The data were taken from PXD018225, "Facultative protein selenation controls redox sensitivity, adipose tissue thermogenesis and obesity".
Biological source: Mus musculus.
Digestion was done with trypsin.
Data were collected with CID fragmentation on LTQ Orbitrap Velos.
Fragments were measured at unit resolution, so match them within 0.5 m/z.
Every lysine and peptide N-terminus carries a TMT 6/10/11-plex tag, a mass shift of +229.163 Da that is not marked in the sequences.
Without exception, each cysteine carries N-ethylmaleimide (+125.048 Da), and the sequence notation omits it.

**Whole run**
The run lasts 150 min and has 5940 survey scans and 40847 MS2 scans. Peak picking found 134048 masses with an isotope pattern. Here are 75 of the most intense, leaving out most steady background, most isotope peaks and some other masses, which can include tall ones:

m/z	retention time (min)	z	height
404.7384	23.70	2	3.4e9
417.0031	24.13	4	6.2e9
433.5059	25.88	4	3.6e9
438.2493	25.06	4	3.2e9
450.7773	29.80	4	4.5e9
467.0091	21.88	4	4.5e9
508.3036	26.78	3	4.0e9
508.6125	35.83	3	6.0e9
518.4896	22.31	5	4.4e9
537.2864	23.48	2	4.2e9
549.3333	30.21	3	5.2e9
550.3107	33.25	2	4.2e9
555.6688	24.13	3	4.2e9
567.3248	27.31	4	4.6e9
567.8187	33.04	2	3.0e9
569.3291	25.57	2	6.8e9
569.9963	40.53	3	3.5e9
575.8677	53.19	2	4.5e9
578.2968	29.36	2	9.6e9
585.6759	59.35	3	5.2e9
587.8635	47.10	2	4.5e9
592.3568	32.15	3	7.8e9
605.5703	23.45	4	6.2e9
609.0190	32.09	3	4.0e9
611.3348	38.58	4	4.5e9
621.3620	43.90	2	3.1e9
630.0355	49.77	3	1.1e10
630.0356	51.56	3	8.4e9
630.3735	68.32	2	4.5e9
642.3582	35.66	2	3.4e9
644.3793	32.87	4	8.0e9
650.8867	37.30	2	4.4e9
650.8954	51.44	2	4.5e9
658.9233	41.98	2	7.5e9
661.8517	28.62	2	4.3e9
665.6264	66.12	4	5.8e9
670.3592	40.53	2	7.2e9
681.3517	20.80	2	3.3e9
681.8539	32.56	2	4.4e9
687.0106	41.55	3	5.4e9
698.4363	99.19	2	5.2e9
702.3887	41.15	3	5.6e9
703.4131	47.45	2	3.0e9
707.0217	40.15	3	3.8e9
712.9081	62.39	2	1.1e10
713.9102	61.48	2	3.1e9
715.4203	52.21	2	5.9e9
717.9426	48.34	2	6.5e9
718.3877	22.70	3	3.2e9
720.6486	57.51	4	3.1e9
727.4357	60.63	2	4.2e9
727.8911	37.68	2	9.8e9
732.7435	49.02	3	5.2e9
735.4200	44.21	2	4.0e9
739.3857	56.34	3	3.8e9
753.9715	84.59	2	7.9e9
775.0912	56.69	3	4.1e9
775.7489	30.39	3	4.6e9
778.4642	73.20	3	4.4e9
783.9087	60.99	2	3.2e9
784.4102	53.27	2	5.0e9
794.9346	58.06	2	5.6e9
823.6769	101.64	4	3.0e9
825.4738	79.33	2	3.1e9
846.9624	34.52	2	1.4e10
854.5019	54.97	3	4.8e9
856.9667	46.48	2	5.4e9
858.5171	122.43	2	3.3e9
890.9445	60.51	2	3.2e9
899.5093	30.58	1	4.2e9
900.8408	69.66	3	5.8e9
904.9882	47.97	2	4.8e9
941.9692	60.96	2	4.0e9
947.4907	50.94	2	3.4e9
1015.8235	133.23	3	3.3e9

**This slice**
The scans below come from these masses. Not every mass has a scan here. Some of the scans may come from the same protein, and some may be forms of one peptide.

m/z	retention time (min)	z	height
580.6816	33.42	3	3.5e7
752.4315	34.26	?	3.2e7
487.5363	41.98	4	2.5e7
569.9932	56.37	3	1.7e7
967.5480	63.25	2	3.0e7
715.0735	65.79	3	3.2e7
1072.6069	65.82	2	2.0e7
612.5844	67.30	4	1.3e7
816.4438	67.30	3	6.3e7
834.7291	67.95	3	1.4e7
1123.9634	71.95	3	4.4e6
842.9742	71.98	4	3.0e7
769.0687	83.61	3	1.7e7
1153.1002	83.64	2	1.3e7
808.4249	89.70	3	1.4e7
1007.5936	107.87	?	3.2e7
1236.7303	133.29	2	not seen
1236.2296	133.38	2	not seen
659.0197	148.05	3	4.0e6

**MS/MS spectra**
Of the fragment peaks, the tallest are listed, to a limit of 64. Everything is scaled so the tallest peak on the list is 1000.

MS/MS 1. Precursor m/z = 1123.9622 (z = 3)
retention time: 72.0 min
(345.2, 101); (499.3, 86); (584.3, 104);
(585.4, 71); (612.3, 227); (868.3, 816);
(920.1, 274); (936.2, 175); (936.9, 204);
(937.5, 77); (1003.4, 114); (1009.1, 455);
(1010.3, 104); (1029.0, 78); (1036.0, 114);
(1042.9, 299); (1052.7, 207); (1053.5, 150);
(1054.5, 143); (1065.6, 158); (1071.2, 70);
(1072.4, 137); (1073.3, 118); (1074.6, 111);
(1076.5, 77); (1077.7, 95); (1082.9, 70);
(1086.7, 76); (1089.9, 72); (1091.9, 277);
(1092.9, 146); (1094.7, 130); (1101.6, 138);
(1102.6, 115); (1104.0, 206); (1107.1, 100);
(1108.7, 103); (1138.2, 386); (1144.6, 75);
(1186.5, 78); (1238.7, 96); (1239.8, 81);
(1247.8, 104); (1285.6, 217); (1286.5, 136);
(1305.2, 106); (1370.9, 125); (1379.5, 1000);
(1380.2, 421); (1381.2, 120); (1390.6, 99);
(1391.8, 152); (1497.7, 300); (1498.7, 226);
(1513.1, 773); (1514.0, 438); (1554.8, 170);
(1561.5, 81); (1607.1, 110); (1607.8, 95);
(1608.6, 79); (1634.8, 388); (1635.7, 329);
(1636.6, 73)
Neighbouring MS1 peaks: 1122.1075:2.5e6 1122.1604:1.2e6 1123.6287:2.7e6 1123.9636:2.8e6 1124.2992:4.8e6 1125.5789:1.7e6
Assignment: DPGIPGQSIPAKDHPDVLTVQLQLESR via the M+1 peak, 0.75 or DPGIPGQSIPAKDHPDVLTVQLQ(+0.98)LESR, 0.05 or DPGIPGQSIPAKDHPDVLTVQ(+0.98)LQLESR, 0.05
Source protein: Disintegrin and metalloproteinase domain-containing protein 12 (Adam12, Q61824)
Identified fragments (first sequence):
mz,ion
1379.5,y23++
868.3,b13++
1513.1,y26++
1009.1,y26+++
1634.8,y14
1138.2,y18++
1635.7,y14 iso1
1497.7,y13
1042.9,b16++
1091.9,b17++
920.1,y23+++
612.3,b4
1498.7,y13 iso1
1285.6,y11
936.9,b14++
1554.8,b25++
1065.6,b26+++
1286.5,y11 iso1
1094.7,b9
584.3,a4 or y15+++
345.2,b1
499.3,b3
1186.5,y10
1076.5,b9-H2O
1089.9,y17++

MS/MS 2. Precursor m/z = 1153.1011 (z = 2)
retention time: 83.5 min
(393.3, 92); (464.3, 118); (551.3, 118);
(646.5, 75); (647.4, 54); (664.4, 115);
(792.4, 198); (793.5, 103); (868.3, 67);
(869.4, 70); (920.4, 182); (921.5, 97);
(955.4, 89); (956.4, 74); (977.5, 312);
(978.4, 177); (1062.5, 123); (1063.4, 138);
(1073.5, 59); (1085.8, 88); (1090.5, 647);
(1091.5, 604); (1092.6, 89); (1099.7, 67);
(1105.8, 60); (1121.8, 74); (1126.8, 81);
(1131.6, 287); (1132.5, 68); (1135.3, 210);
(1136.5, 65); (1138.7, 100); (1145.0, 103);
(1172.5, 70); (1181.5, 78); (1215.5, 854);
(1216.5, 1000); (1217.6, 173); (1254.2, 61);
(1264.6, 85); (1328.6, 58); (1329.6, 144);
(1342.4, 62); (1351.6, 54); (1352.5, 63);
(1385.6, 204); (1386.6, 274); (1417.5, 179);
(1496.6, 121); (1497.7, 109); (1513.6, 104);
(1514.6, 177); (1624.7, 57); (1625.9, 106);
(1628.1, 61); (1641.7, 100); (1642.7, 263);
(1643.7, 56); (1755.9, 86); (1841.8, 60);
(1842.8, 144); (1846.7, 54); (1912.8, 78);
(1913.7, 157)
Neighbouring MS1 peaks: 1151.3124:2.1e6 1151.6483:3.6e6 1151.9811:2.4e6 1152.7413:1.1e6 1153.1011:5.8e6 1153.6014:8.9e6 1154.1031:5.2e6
Assignment: YASIQQGLPYSGGFFSTPR, 0.99
Source protein: AP-5 complex subunit zeta-1 (Ap5z1, Q3U829)
Identified fragments:
mz,ion
1215.5,y11
1090.5,b8
977.5,b7
1385.6,y13
792.4,b5
920.4,b6
978.4,b7 iso1
1062.5,a8
1496.6,y14-NH3
551.3,b3
464.3,b2
664.4,b4
1497.7,y14-NH3 iso1
1513.6,y14
1145.0,prec-NH3++
793.5,b5 iso1
1641.7,y15
921.5,b6 iso1
393.3,b1
955.4,y9
1912.8,y18
646.5,b4-H2O
868.3,y8
1841.8,y17
1073.5,b8-NH3
1328.6,y12
1624.7,y15-NH3

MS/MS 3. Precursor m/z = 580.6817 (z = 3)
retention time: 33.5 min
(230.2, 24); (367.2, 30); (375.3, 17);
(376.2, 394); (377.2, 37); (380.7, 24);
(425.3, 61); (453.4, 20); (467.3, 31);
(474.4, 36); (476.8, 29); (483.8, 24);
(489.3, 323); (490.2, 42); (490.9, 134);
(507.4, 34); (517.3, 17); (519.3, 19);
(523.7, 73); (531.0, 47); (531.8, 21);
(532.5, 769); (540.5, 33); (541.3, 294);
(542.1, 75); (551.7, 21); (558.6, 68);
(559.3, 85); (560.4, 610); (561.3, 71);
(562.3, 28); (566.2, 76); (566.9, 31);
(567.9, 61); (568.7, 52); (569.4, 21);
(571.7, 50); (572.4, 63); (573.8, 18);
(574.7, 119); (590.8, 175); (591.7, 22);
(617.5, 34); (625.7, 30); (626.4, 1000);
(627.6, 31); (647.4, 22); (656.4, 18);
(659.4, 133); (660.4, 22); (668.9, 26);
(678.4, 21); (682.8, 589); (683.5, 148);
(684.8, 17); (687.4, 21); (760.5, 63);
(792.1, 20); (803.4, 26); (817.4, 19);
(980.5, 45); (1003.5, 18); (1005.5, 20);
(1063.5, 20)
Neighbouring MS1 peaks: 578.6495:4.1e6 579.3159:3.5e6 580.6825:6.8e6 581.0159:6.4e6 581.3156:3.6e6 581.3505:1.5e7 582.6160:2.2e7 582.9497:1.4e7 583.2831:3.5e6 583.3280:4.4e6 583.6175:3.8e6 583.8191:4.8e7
Assignment: HPLTGGGMTVALK, 0.99
Source protein: Squalene monooxygenase (Sqle, P52019)
Identified fragments:
mz,ion
626.4,b11++
560.4,y3
682.8,b12++
376.2,y1
489.3,y2
541.3,b9++
590.8,b10++
490.9,b8++
659.4,y4
574.7,prec-H2O+++
559.3,b3-H2O
561.3,y3 iso1
760.5,y5
425.3,b7++
980.5,b8
490.2,y2 iso1
377.2,y1 iso1
367.2,b1
380.7,y5++
687.4,y12++
531.8,y9++
678.4,b4
1063.5,b9-H2O
1005.5,y8

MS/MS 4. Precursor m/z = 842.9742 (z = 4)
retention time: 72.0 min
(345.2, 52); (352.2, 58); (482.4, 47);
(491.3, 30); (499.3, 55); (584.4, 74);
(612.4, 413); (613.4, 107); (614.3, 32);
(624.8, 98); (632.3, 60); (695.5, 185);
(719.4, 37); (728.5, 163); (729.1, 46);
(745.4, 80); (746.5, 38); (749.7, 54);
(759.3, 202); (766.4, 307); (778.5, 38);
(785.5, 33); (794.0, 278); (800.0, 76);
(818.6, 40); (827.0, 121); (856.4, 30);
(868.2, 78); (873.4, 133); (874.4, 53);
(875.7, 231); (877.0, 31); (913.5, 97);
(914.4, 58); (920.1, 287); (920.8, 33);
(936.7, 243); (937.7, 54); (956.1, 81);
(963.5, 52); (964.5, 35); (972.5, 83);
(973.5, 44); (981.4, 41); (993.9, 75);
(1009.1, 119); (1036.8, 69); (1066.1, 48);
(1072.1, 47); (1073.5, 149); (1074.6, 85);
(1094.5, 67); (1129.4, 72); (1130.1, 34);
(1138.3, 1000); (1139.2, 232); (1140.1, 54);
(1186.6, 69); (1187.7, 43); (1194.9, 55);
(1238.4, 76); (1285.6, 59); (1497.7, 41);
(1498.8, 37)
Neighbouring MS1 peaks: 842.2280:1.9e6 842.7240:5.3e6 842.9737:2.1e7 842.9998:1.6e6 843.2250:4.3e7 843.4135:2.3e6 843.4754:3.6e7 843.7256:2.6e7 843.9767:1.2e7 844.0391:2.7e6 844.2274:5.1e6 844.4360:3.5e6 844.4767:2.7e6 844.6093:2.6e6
Assignment: DPGIPGQSIPAKDHPDVLTVQLQLESR, 0.99
Source protein: Disintegrin and metalloproteinase domain-containing protein 12 (Adam12, Q61824)
Identified fragments:
mz,ion
1138.3,y18++
612.4,b4
766.4,b6
920.1,y23+++
936.7,b14++
875.7,y15++ or b21+++
759.3,y18+++
695.5,b16+++
728.5,b17+++
1073.5,y9
873.4,y7
1009.1,y26+++
613.4,b4 iso1
624.8,b14+++
913.5,b22+++
1074.6,y9 iso1
972.5,y8
956.1,b23+++
745.4,y6
1238.4,y20++
1186.6,y10
1094.5,b9
632.3,y5
1285.6,y11
499.3,b3
874.4,y7 iso1
963.5,b8-H2O
345.2,b1
973.5,y8 iso1
1187.7,y10 iso1
981.4,b8
1497.7,y13
746.5,y6 iso1
1498.8,y13 iso1
856.4,y7-NH3

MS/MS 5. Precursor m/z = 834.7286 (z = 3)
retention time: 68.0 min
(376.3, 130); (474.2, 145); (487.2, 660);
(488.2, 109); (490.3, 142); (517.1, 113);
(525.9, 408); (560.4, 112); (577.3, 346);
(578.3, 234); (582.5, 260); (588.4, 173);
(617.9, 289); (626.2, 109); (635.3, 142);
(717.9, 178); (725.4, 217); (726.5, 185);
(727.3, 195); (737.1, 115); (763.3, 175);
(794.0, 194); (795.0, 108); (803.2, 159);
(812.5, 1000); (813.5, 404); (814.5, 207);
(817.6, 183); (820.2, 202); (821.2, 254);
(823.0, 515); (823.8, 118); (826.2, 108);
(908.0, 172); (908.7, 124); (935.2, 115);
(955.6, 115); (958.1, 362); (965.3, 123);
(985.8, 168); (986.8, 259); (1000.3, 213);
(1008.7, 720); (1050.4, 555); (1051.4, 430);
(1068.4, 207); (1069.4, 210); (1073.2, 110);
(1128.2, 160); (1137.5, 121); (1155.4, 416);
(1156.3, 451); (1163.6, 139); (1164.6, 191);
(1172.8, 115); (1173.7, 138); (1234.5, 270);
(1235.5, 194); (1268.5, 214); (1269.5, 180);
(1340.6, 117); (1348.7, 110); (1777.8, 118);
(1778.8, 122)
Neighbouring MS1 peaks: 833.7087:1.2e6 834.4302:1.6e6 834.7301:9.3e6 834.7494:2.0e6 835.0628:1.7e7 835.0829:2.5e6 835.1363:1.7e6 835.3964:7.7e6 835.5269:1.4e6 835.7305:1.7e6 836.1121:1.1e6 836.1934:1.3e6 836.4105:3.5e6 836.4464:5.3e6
Assignment: EMSPFNDLALSCDHTPNTR, 0.99
Source protein: AP-5 complex subunit zeta-1 (Ap5z1, Q3U829)
Identified fragments:
mz,ion
1008.7,b15++
487.2,y4
1050.4,b7
823.0,b12-H2O++
1051.4,b7 iso1
1155.4,y9
525.9,b7++
958.1,b14++
577.3,b3
617.9,b9++
1234.5,b9
725.4,y6
1268.5,y10
1068.4,y8
727.3,y12++
1235.5,b9 iso1
1164.6,b18++
1269.5,y10 iso1
717.9,b11++ or y12-H2O++
588.4,y5
490.3,b2
635.3,y10++
1163.6,b8
1778.8,b13 iso1
1137.5,y9-H2O
1777.8,b13
488.2,y4 iso1

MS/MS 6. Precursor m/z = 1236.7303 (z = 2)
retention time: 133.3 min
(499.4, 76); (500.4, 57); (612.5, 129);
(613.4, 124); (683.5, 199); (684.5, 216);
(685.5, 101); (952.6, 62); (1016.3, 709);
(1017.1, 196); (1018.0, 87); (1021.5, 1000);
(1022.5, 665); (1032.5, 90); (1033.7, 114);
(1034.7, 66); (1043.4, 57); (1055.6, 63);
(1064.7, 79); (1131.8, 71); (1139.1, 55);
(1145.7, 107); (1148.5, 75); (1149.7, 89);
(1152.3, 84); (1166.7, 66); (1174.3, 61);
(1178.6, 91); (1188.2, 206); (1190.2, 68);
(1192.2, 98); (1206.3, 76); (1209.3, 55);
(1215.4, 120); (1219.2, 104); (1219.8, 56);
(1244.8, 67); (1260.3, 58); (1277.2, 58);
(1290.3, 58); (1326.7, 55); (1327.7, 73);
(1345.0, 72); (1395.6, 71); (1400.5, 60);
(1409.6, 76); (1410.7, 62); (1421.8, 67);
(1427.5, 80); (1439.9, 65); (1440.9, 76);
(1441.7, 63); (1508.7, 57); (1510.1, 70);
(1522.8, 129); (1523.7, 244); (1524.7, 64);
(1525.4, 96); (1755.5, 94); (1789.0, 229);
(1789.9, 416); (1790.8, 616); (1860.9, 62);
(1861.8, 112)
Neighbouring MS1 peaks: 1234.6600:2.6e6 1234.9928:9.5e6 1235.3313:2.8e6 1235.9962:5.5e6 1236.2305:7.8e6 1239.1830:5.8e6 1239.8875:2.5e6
Assignment: VIGLAPGILMEDQTNLLSK via the M+2 peak, 0.45 or QHIRALLIDRVMLQHELR via the M+2 peak, 0.15 or VIGLAPGILMEDQTN(+0.98)LLSK via the M+1 peak, 0.05
Source protein: AP-5 complex subunit zeta-1 (Ap5z1, Q3U829), if the peptide is right
Identified fragments (first sequence):
mz,ion
683.5,b5
612.5,b4
1032.5,y7
499.4,b3
1166.7,a10

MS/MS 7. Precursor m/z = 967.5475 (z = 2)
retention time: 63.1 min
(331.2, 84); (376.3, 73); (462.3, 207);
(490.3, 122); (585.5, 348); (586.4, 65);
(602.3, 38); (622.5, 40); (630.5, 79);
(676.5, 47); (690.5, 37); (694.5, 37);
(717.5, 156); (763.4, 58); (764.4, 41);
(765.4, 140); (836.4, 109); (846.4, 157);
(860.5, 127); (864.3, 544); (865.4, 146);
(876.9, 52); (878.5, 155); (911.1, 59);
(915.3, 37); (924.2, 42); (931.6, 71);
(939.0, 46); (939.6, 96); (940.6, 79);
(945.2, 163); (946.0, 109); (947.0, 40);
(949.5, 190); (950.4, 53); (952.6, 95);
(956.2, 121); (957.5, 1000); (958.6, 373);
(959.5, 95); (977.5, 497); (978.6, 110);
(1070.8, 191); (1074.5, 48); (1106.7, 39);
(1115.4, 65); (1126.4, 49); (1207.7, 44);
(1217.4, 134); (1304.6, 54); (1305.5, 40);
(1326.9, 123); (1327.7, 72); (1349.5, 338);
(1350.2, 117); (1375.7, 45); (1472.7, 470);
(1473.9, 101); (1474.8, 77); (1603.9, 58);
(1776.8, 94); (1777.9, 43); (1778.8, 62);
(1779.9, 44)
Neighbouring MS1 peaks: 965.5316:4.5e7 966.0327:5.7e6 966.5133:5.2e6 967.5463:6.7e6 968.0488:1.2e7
Assignment: TMPASFLPPSSVNK, 0.99
Source protein: Squalene monooxygenase (Sqle, P52019)
Identified fragments:
mz,ion
957.5,y7
864.3,b6
977.5,b7
1472.7,y12
462.3,b2
1070.8,y8
949.5,a7
846.4,b6-H2O
717.5,b5
865.4,b6 iso1
860.5,y6
490.3,y2
978.6,b7 iso1
836.4,a6
1473.9,y12 iso1
939.6,y7-H2O
331.2,b1
630.5,b4
376.3,y1
1603.9,y13
763.4,y5
1304.6,y10
1074.5,b8
676.5,y4
1375.7,y11
1305.5,y10 iso1
602.3,a4

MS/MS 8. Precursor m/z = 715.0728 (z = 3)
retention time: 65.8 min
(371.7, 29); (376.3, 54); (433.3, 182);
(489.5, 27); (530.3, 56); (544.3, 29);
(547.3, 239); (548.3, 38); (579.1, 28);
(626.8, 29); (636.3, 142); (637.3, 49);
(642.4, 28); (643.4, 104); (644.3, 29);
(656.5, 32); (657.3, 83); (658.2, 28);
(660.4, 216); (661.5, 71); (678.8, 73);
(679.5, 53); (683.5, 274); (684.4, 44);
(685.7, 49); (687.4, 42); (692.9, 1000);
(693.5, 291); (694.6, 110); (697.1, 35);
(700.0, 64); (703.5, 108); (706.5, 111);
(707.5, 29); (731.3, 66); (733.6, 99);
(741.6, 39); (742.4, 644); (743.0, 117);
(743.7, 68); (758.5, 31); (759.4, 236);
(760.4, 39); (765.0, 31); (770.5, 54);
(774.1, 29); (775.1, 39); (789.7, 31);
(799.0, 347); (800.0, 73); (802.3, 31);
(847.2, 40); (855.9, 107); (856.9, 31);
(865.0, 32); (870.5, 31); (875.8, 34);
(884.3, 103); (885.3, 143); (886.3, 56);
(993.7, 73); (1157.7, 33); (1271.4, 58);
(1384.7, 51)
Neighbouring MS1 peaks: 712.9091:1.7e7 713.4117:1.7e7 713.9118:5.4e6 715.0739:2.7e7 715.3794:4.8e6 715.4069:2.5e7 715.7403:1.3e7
Assignment: QSVLCGSQNIVLNGK, 0.99
Source protein: Dynactin subunit 5 (Dctn5, Q9QZB9)
Identified fragments:
mz,ion
692.9,b10++
742.4,b11++
799.0,b12++
547.3,y3
759.4,y5
660.4,y4
433.3,y2
636.3,b9++
855.9,b13++
643.4,y4-NH3
884.3,b14++ or y14-H2O++
733.6,b11-H2O++
657.3,b4
661.5,y4 iso1
530.3,y3-NH3
376.3,y1
1384.7,b10
760.4,y5 iso1
548.3,y3 iso1
1157.7,b8
544.3,b3
644.3,y4-NH3 iso1
658.2,b4 iso1
642.4,y4-H2O

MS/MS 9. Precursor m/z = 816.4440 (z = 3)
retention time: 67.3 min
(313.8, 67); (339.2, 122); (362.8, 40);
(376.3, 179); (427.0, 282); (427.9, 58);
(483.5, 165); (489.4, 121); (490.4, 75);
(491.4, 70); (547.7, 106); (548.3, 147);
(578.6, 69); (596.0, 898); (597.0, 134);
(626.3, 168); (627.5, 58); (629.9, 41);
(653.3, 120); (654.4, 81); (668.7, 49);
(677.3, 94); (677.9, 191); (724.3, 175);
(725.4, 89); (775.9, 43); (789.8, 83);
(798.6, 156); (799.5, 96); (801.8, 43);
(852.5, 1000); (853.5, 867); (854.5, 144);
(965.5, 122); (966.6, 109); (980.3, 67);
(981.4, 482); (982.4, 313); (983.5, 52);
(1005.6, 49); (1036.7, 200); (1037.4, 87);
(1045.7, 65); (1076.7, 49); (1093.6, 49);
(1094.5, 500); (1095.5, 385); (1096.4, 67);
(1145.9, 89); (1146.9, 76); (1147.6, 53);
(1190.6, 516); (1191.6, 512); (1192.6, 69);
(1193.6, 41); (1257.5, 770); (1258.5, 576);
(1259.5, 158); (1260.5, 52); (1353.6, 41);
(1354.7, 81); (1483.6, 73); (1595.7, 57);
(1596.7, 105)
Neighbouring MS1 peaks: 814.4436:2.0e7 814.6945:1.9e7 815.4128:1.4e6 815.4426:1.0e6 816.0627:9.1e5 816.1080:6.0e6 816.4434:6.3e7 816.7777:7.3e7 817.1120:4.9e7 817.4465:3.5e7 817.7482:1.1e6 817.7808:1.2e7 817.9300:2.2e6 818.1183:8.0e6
Assignment: EYMAEQIYPQLPEHLK, 0.99
Source protein: Squalene monooxygenase (Sqle, P52019)
Identified fragments:
mz,ion
852.5,y5
596.0,y8++
1257.5,b8
1258.5,b8 iso1
1190.6,y8
1094.5,b7
981.4,b6
1095.5,b7 iso1
982.4,b6 iso1
427.0,y5++ or b5++
1036.7,b15++ or y15-NH3++
677.9,b9++
376.3,y1
724.3,b4
626.3,y3
798.6,b11++
965.5,y6
489.4,y2
653.3,b3
547.7,b7++ or y7++
677.3,y9++
725.4,b4 iso1
1354.7,b9
313.8,y3++
627.5,y3 iso1
1595.7,b11
1093.6,y7
1353.6,y9

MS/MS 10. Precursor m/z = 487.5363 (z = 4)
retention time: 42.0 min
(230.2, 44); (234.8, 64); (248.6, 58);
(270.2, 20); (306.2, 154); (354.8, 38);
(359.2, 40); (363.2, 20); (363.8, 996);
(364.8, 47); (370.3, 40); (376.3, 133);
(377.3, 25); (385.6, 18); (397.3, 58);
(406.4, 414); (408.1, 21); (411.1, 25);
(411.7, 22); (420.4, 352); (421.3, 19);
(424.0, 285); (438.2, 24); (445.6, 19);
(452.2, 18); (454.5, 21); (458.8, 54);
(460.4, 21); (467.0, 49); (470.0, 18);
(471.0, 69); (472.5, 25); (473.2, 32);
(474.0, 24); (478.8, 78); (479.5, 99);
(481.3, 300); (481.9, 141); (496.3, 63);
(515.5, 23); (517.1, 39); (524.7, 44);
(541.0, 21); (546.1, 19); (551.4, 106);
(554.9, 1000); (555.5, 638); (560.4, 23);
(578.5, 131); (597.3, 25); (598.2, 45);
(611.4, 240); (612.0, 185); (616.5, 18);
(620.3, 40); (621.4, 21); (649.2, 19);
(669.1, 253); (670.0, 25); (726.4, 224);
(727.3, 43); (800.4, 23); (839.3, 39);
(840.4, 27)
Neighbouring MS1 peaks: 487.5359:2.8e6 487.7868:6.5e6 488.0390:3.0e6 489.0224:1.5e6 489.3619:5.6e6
Assignment: EHDDIFDKLK, 0.99
Source protein: Dynamin-like GTPase OPA1, mitochondrial (Opa1, P58281)
Identified fragments:
mz,ion
554.9,y5++
363.8,b4++
420.4,b5++
424.0,y3++
669.1,y7++
611.4,b3
726.4,b4 or y8++
306.2,b3++
376.3,y1
551.4,b7++
496.3,b2
839.3,b5
840.4,b5 iso1
377.3,y1 iso1

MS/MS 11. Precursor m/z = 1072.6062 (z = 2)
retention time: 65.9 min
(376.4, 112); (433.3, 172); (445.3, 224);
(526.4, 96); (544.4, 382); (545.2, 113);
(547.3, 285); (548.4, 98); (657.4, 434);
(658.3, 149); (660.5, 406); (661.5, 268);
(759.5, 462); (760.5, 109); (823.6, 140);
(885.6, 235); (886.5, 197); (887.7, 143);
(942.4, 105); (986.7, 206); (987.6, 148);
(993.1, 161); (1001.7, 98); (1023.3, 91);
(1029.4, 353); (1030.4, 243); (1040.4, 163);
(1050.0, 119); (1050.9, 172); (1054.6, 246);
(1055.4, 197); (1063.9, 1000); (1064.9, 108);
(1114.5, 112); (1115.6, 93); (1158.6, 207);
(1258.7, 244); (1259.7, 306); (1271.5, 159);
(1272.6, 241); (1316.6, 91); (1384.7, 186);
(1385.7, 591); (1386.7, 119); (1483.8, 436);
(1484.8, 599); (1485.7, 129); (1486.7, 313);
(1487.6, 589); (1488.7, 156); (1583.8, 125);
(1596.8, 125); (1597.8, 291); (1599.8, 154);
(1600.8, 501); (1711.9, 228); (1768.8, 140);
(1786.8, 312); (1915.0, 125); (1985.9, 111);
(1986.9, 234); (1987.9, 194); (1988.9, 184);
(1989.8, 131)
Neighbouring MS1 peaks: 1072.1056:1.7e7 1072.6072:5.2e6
Assignment: QSVLCGSQNIVLNGK via the M+1 peak, 0.60 or QSVLCGSQ(+0.98)NIVLNGK, 0.30 or QSVLCGSQNIVLN(+0.98)GK, 0.05
Source protein: Dynactin subunit 5 (Dctn5, Q9QZB9)
Identified fragments (first sequence):
mz,ion
759.5,y5
1483.8,b11
657.4,b4
660.5,y4
544.4,b3
1029.4,b7
1486.7,y11
547.3,y3
1258.7,y10
1030.4,b7 iso1
885.6,b5
445.3,b2
986.7,y7
1384.7,b10
433.3,y2
1599.8,y12
658.3,b4 iso1
987.6,y7 iso1
1596.8,b12
545.2,b3 iso1
1114.5,y8
376.4,y1
760.5,y5 iso1
942.4,b6
548.4,y3 iso1
526.4,b3-H2O
1115.6,y8 iso1

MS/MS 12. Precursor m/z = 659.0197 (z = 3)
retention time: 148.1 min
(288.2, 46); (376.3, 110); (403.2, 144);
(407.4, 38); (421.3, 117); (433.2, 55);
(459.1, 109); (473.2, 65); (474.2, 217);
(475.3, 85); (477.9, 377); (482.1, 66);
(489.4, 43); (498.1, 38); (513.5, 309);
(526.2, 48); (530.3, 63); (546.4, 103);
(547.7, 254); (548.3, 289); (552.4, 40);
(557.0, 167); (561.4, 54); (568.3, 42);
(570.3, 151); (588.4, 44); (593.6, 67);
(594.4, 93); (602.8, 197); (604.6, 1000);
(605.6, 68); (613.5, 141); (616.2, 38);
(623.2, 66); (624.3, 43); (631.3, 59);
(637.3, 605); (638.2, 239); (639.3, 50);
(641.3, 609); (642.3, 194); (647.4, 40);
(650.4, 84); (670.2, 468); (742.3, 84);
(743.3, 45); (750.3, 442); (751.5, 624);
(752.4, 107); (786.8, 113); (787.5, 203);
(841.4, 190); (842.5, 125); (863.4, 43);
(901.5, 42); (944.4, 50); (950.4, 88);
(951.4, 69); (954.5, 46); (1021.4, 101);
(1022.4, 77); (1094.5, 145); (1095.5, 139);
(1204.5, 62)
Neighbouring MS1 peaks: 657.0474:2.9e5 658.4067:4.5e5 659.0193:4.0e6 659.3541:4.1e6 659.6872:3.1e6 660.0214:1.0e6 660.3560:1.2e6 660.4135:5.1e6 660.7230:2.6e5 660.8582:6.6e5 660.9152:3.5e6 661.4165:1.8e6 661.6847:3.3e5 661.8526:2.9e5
Assignment: AVCNVIASLLYACR, 0.99
Source protein: Cytochrome P450 (Cyp2d22, Q9JKY7)
Identified fragments:
mz,ion
604.6,b9-H2O++
751.5,b11++
637.3,y4
670.2,b10++
750.3,y5
477.9,b6++
513.5,b7++
547.7,b8-H2O++
638.2,y4 iso1
474.2,y3
841.4,b5
557.0,b8++
1094.5,b8-H2O
403.2,y2
613.5,b9++
842.5,b5 iso1
421.3,b5++
786.8,b12++
1021.4,y8
950.4,y7
475.3,y3 iso1
742.3,b4
1022.4,y8 iso1
954.5,b6
743.3,b4 iso1
863.4,y6
568.3,y9++

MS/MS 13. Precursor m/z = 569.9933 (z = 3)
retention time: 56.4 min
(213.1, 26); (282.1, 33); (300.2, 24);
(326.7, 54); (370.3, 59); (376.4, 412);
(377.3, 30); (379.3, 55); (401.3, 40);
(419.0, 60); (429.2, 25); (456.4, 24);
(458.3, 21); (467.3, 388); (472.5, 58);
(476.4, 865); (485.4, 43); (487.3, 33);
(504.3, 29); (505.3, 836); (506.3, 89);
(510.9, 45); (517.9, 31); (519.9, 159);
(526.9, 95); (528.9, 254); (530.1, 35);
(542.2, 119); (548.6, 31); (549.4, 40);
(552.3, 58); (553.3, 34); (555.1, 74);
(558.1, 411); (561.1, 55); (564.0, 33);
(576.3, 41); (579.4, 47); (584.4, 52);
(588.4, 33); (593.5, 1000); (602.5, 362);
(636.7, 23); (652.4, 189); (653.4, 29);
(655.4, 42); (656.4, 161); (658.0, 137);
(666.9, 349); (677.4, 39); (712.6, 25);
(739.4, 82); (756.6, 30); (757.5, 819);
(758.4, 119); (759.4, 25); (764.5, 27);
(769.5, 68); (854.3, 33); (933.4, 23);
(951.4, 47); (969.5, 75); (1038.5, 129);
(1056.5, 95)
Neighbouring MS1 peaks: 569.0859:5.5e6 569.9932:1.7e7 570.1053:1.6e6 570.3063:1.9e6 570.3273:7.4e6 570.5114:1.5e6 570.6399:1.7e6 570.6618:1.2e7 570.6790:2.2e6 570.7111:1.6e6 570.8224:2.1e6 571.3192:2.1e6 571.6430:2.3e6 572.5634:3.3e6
Assignment: ILAETPDSFEK, 0.99
Source protein: Nuclear pore complex protein Nup88 (Nup88, Q8CEC0)
Identified fragments:
mz,ion
593.5,b9-H2O++
476.4,y6++
505.3,y2
757.5,b5
376.4,y1
467.3,y6-H2O++
602.5,b9++
666.9,b10++
528.9,b8++
652.4,y3
656.4,b4
519.9,b8-H2O++
658.0,b10-H2O++
1038.5,b8-H2O
758.4,b5 iso1
526.9,y7++
1056.5,b8
506.3,y2 iso1
739.4,y4
969.5,b7
379.3,b5++
326.7,y3++
951.4,y6
485.4,b7++
487.3,y2-H2O
377.3,y1 iso1
653.4,y3 iso1
456.4,b2

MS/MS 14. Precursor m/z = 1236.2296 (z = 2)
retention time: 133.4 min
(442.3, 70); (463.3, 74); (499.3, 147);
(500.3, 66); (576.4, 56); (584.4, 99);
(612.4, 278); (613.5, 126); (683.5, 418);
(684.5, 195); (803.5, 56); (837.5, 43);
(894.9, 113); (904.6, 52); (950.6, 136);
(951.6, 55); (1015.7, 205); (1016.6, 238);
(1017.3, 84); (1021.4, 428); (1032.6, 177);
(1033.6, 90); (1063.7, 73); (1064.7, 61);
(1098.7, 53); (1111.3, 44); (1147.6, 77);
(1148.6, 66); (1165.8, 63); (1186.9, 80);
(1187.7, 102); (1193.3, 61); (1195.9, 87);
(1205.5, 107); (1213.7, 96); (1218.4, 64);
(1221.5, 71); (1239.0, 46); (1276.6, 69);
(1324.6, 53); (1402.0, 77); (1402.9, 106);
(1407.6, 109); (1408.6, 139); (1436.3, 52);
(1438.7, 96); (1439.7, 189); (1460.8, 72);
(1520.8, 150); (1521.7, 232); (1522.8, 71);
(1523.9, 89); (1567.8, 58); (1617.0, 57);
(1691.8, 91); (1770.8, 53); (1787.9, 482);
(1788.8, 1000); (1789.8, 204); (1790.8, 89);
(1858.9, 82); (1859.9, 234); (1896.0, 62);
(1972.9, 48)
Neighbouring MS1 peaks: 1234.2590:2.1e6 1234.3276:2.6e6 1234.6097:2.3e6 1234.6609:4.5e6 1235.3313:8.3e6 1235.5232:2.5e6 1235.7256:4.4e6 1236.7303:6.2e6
Assignment: VIGLAPGILMEDQTNLLSK via the M+1 peak, 0.98
Source protein: AP-5 complex subunit zeta-1 (Ap5z1, Q3U829)
Identified fragments:
mz,ion
1787.9,y14
683.5,b5
612.4,b4
684.5,b5 iso1
1032.6,y7
1520.8,y11
499.3,b3
950.6,b8
613.5,b4 iso1
894.9,y14++
1407.6,y10
584.4,a4
1438.7,b12
1033.6,y7 iso1
1858.9,y15
1147.6,y8
463.3,y2
1063.7,b9
442.3,b2
1276.6,y9
1148.6,y8 iso1
500.3,b3 iso1
1064.7,b9 iso1
576.4,y3
803.5,y5
951.6,b8 iso1
1770.8,y14-NH3
904.6,y6
837.5,b7

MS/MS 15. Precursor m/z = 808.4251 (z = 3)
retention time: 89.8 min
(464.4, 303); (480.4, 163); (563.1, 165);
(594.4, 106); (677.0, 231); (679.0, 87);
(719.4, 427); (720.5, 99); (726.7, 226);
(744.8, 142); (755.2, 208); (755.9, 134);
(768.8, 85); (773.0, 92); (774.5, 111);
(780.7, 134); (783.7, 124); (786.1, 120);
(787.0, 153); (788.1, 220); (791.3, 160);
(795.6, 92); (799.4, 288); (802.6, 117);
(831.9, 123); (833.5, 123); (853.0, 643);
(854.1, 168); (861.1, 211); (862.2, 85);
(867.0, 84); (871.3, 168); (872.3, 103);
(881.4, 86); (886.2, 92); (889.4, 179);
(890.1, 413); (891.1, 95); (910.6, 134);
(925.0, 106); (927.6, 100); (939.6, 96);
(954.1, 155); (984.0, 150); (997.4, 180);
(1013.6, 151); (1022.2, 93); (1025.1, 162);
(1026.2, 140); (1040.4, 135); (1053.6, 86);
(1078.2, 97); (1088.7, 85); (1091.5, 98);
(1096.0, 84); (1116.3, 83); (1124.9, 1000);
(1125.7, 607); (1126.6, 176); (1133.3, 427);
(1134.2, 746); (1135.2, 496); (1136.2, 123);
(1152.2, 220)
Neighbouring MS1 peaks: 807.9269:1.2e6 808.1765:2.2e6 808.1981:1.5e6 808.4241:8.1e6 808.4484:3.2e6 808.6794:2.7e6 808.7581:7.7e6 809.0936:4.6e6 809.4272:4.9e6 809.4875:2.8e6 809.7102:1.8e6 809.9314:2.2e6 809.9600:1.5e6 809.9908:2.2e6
Assignment: NLFDMCGISEAQLKDR, 0.99
Source protein: Actin nucleation-promoting factor WASL (Wasl, Q91YD9)
Identified fragments:
mz,ion
1124.9,b15++
853.0,y12++
719.4,b4
984.0,y14++
1040.4,y15++
910.6,y13++
802.6,prec-H2O+++
720.5,b4 iso1
1088.7,y7

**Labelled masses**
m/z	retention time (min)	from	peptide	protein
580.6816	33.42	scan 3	HPLTGGGMTVALK	Sqle
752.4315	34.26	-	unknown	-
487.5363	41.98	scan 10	EHDDIFDKLK	Opa1
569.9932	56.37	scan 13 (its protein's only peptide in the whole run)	ILAETPDSFEK	Nup88 (rests on one peptide)
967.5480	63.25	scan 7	TMPASFLPPSSVNK	Sqle
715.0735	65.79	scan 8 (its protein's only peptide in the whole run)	QSVLCGSQNIVLNGK	Dctn5 (rests on one peptide)
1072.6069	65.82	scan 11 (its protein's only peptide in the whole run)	QSVLCGSQNIVLNGK via the M+1 peak (uncertain)	Dctn5 (rests on one peptide)
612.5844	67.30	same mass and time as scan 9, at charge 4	EYMAEQIYPQLPEHLK	Sqle
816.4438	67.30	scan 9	EYMAEQIYPQLPEHLK	Sqle
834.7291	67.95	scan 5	EMSPFNDLALSCDHTPNTR	Ap5z1
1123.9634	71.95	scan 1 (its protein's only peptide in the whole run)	DPGIPGQSIPAKDHPDVLTVQLQLESR via the M+1 peak (uncertain)	Adam12 (rests on one peptide)
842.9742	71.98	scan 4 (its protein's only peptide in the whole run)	DPGIPGQSIPAKDHPDVLTVQLQLESR	Adam12 (rests on one peptide)
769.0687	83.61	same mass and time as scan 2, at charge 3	YASIQQGLPYSGGFFSTPR	Ap5z1
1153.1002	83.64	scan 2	YASIQQGLPYSGGFFSTPR	Ap5z1
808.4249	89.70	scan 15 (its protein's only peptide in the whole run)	NLFDMCGISEAQLKDR	Wasl (rests on one peptide)
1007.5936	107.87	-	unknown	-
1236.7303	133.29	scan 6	VIGLAPGILMEDQTNLLSK via the M+2 peak (only a guess)	Ap5z1, if the peptide is right
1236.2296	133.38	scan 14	VIGLAPGILMEDQTNLLSK via the M+1 peak	Ap5z1
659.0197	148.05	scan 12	AVCNVIASLLYACR	Cyp2d22

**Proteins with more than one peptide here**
- Scans 2, 5 and 14: 3 peptides of AP-5 complex subunit zeta-1 (Ap5z1, Q3U829). These scans cover residues 91-109, 159-177 and 185-203 of its 807 residues. Scan 6 may belong here too.
- Scans 3, 7 and 9: 3 peptides of Squalene monooxygenase (Sqle, P52019). These scans cover residues 356-371, 385-398 and 412-424 of its 572 residues.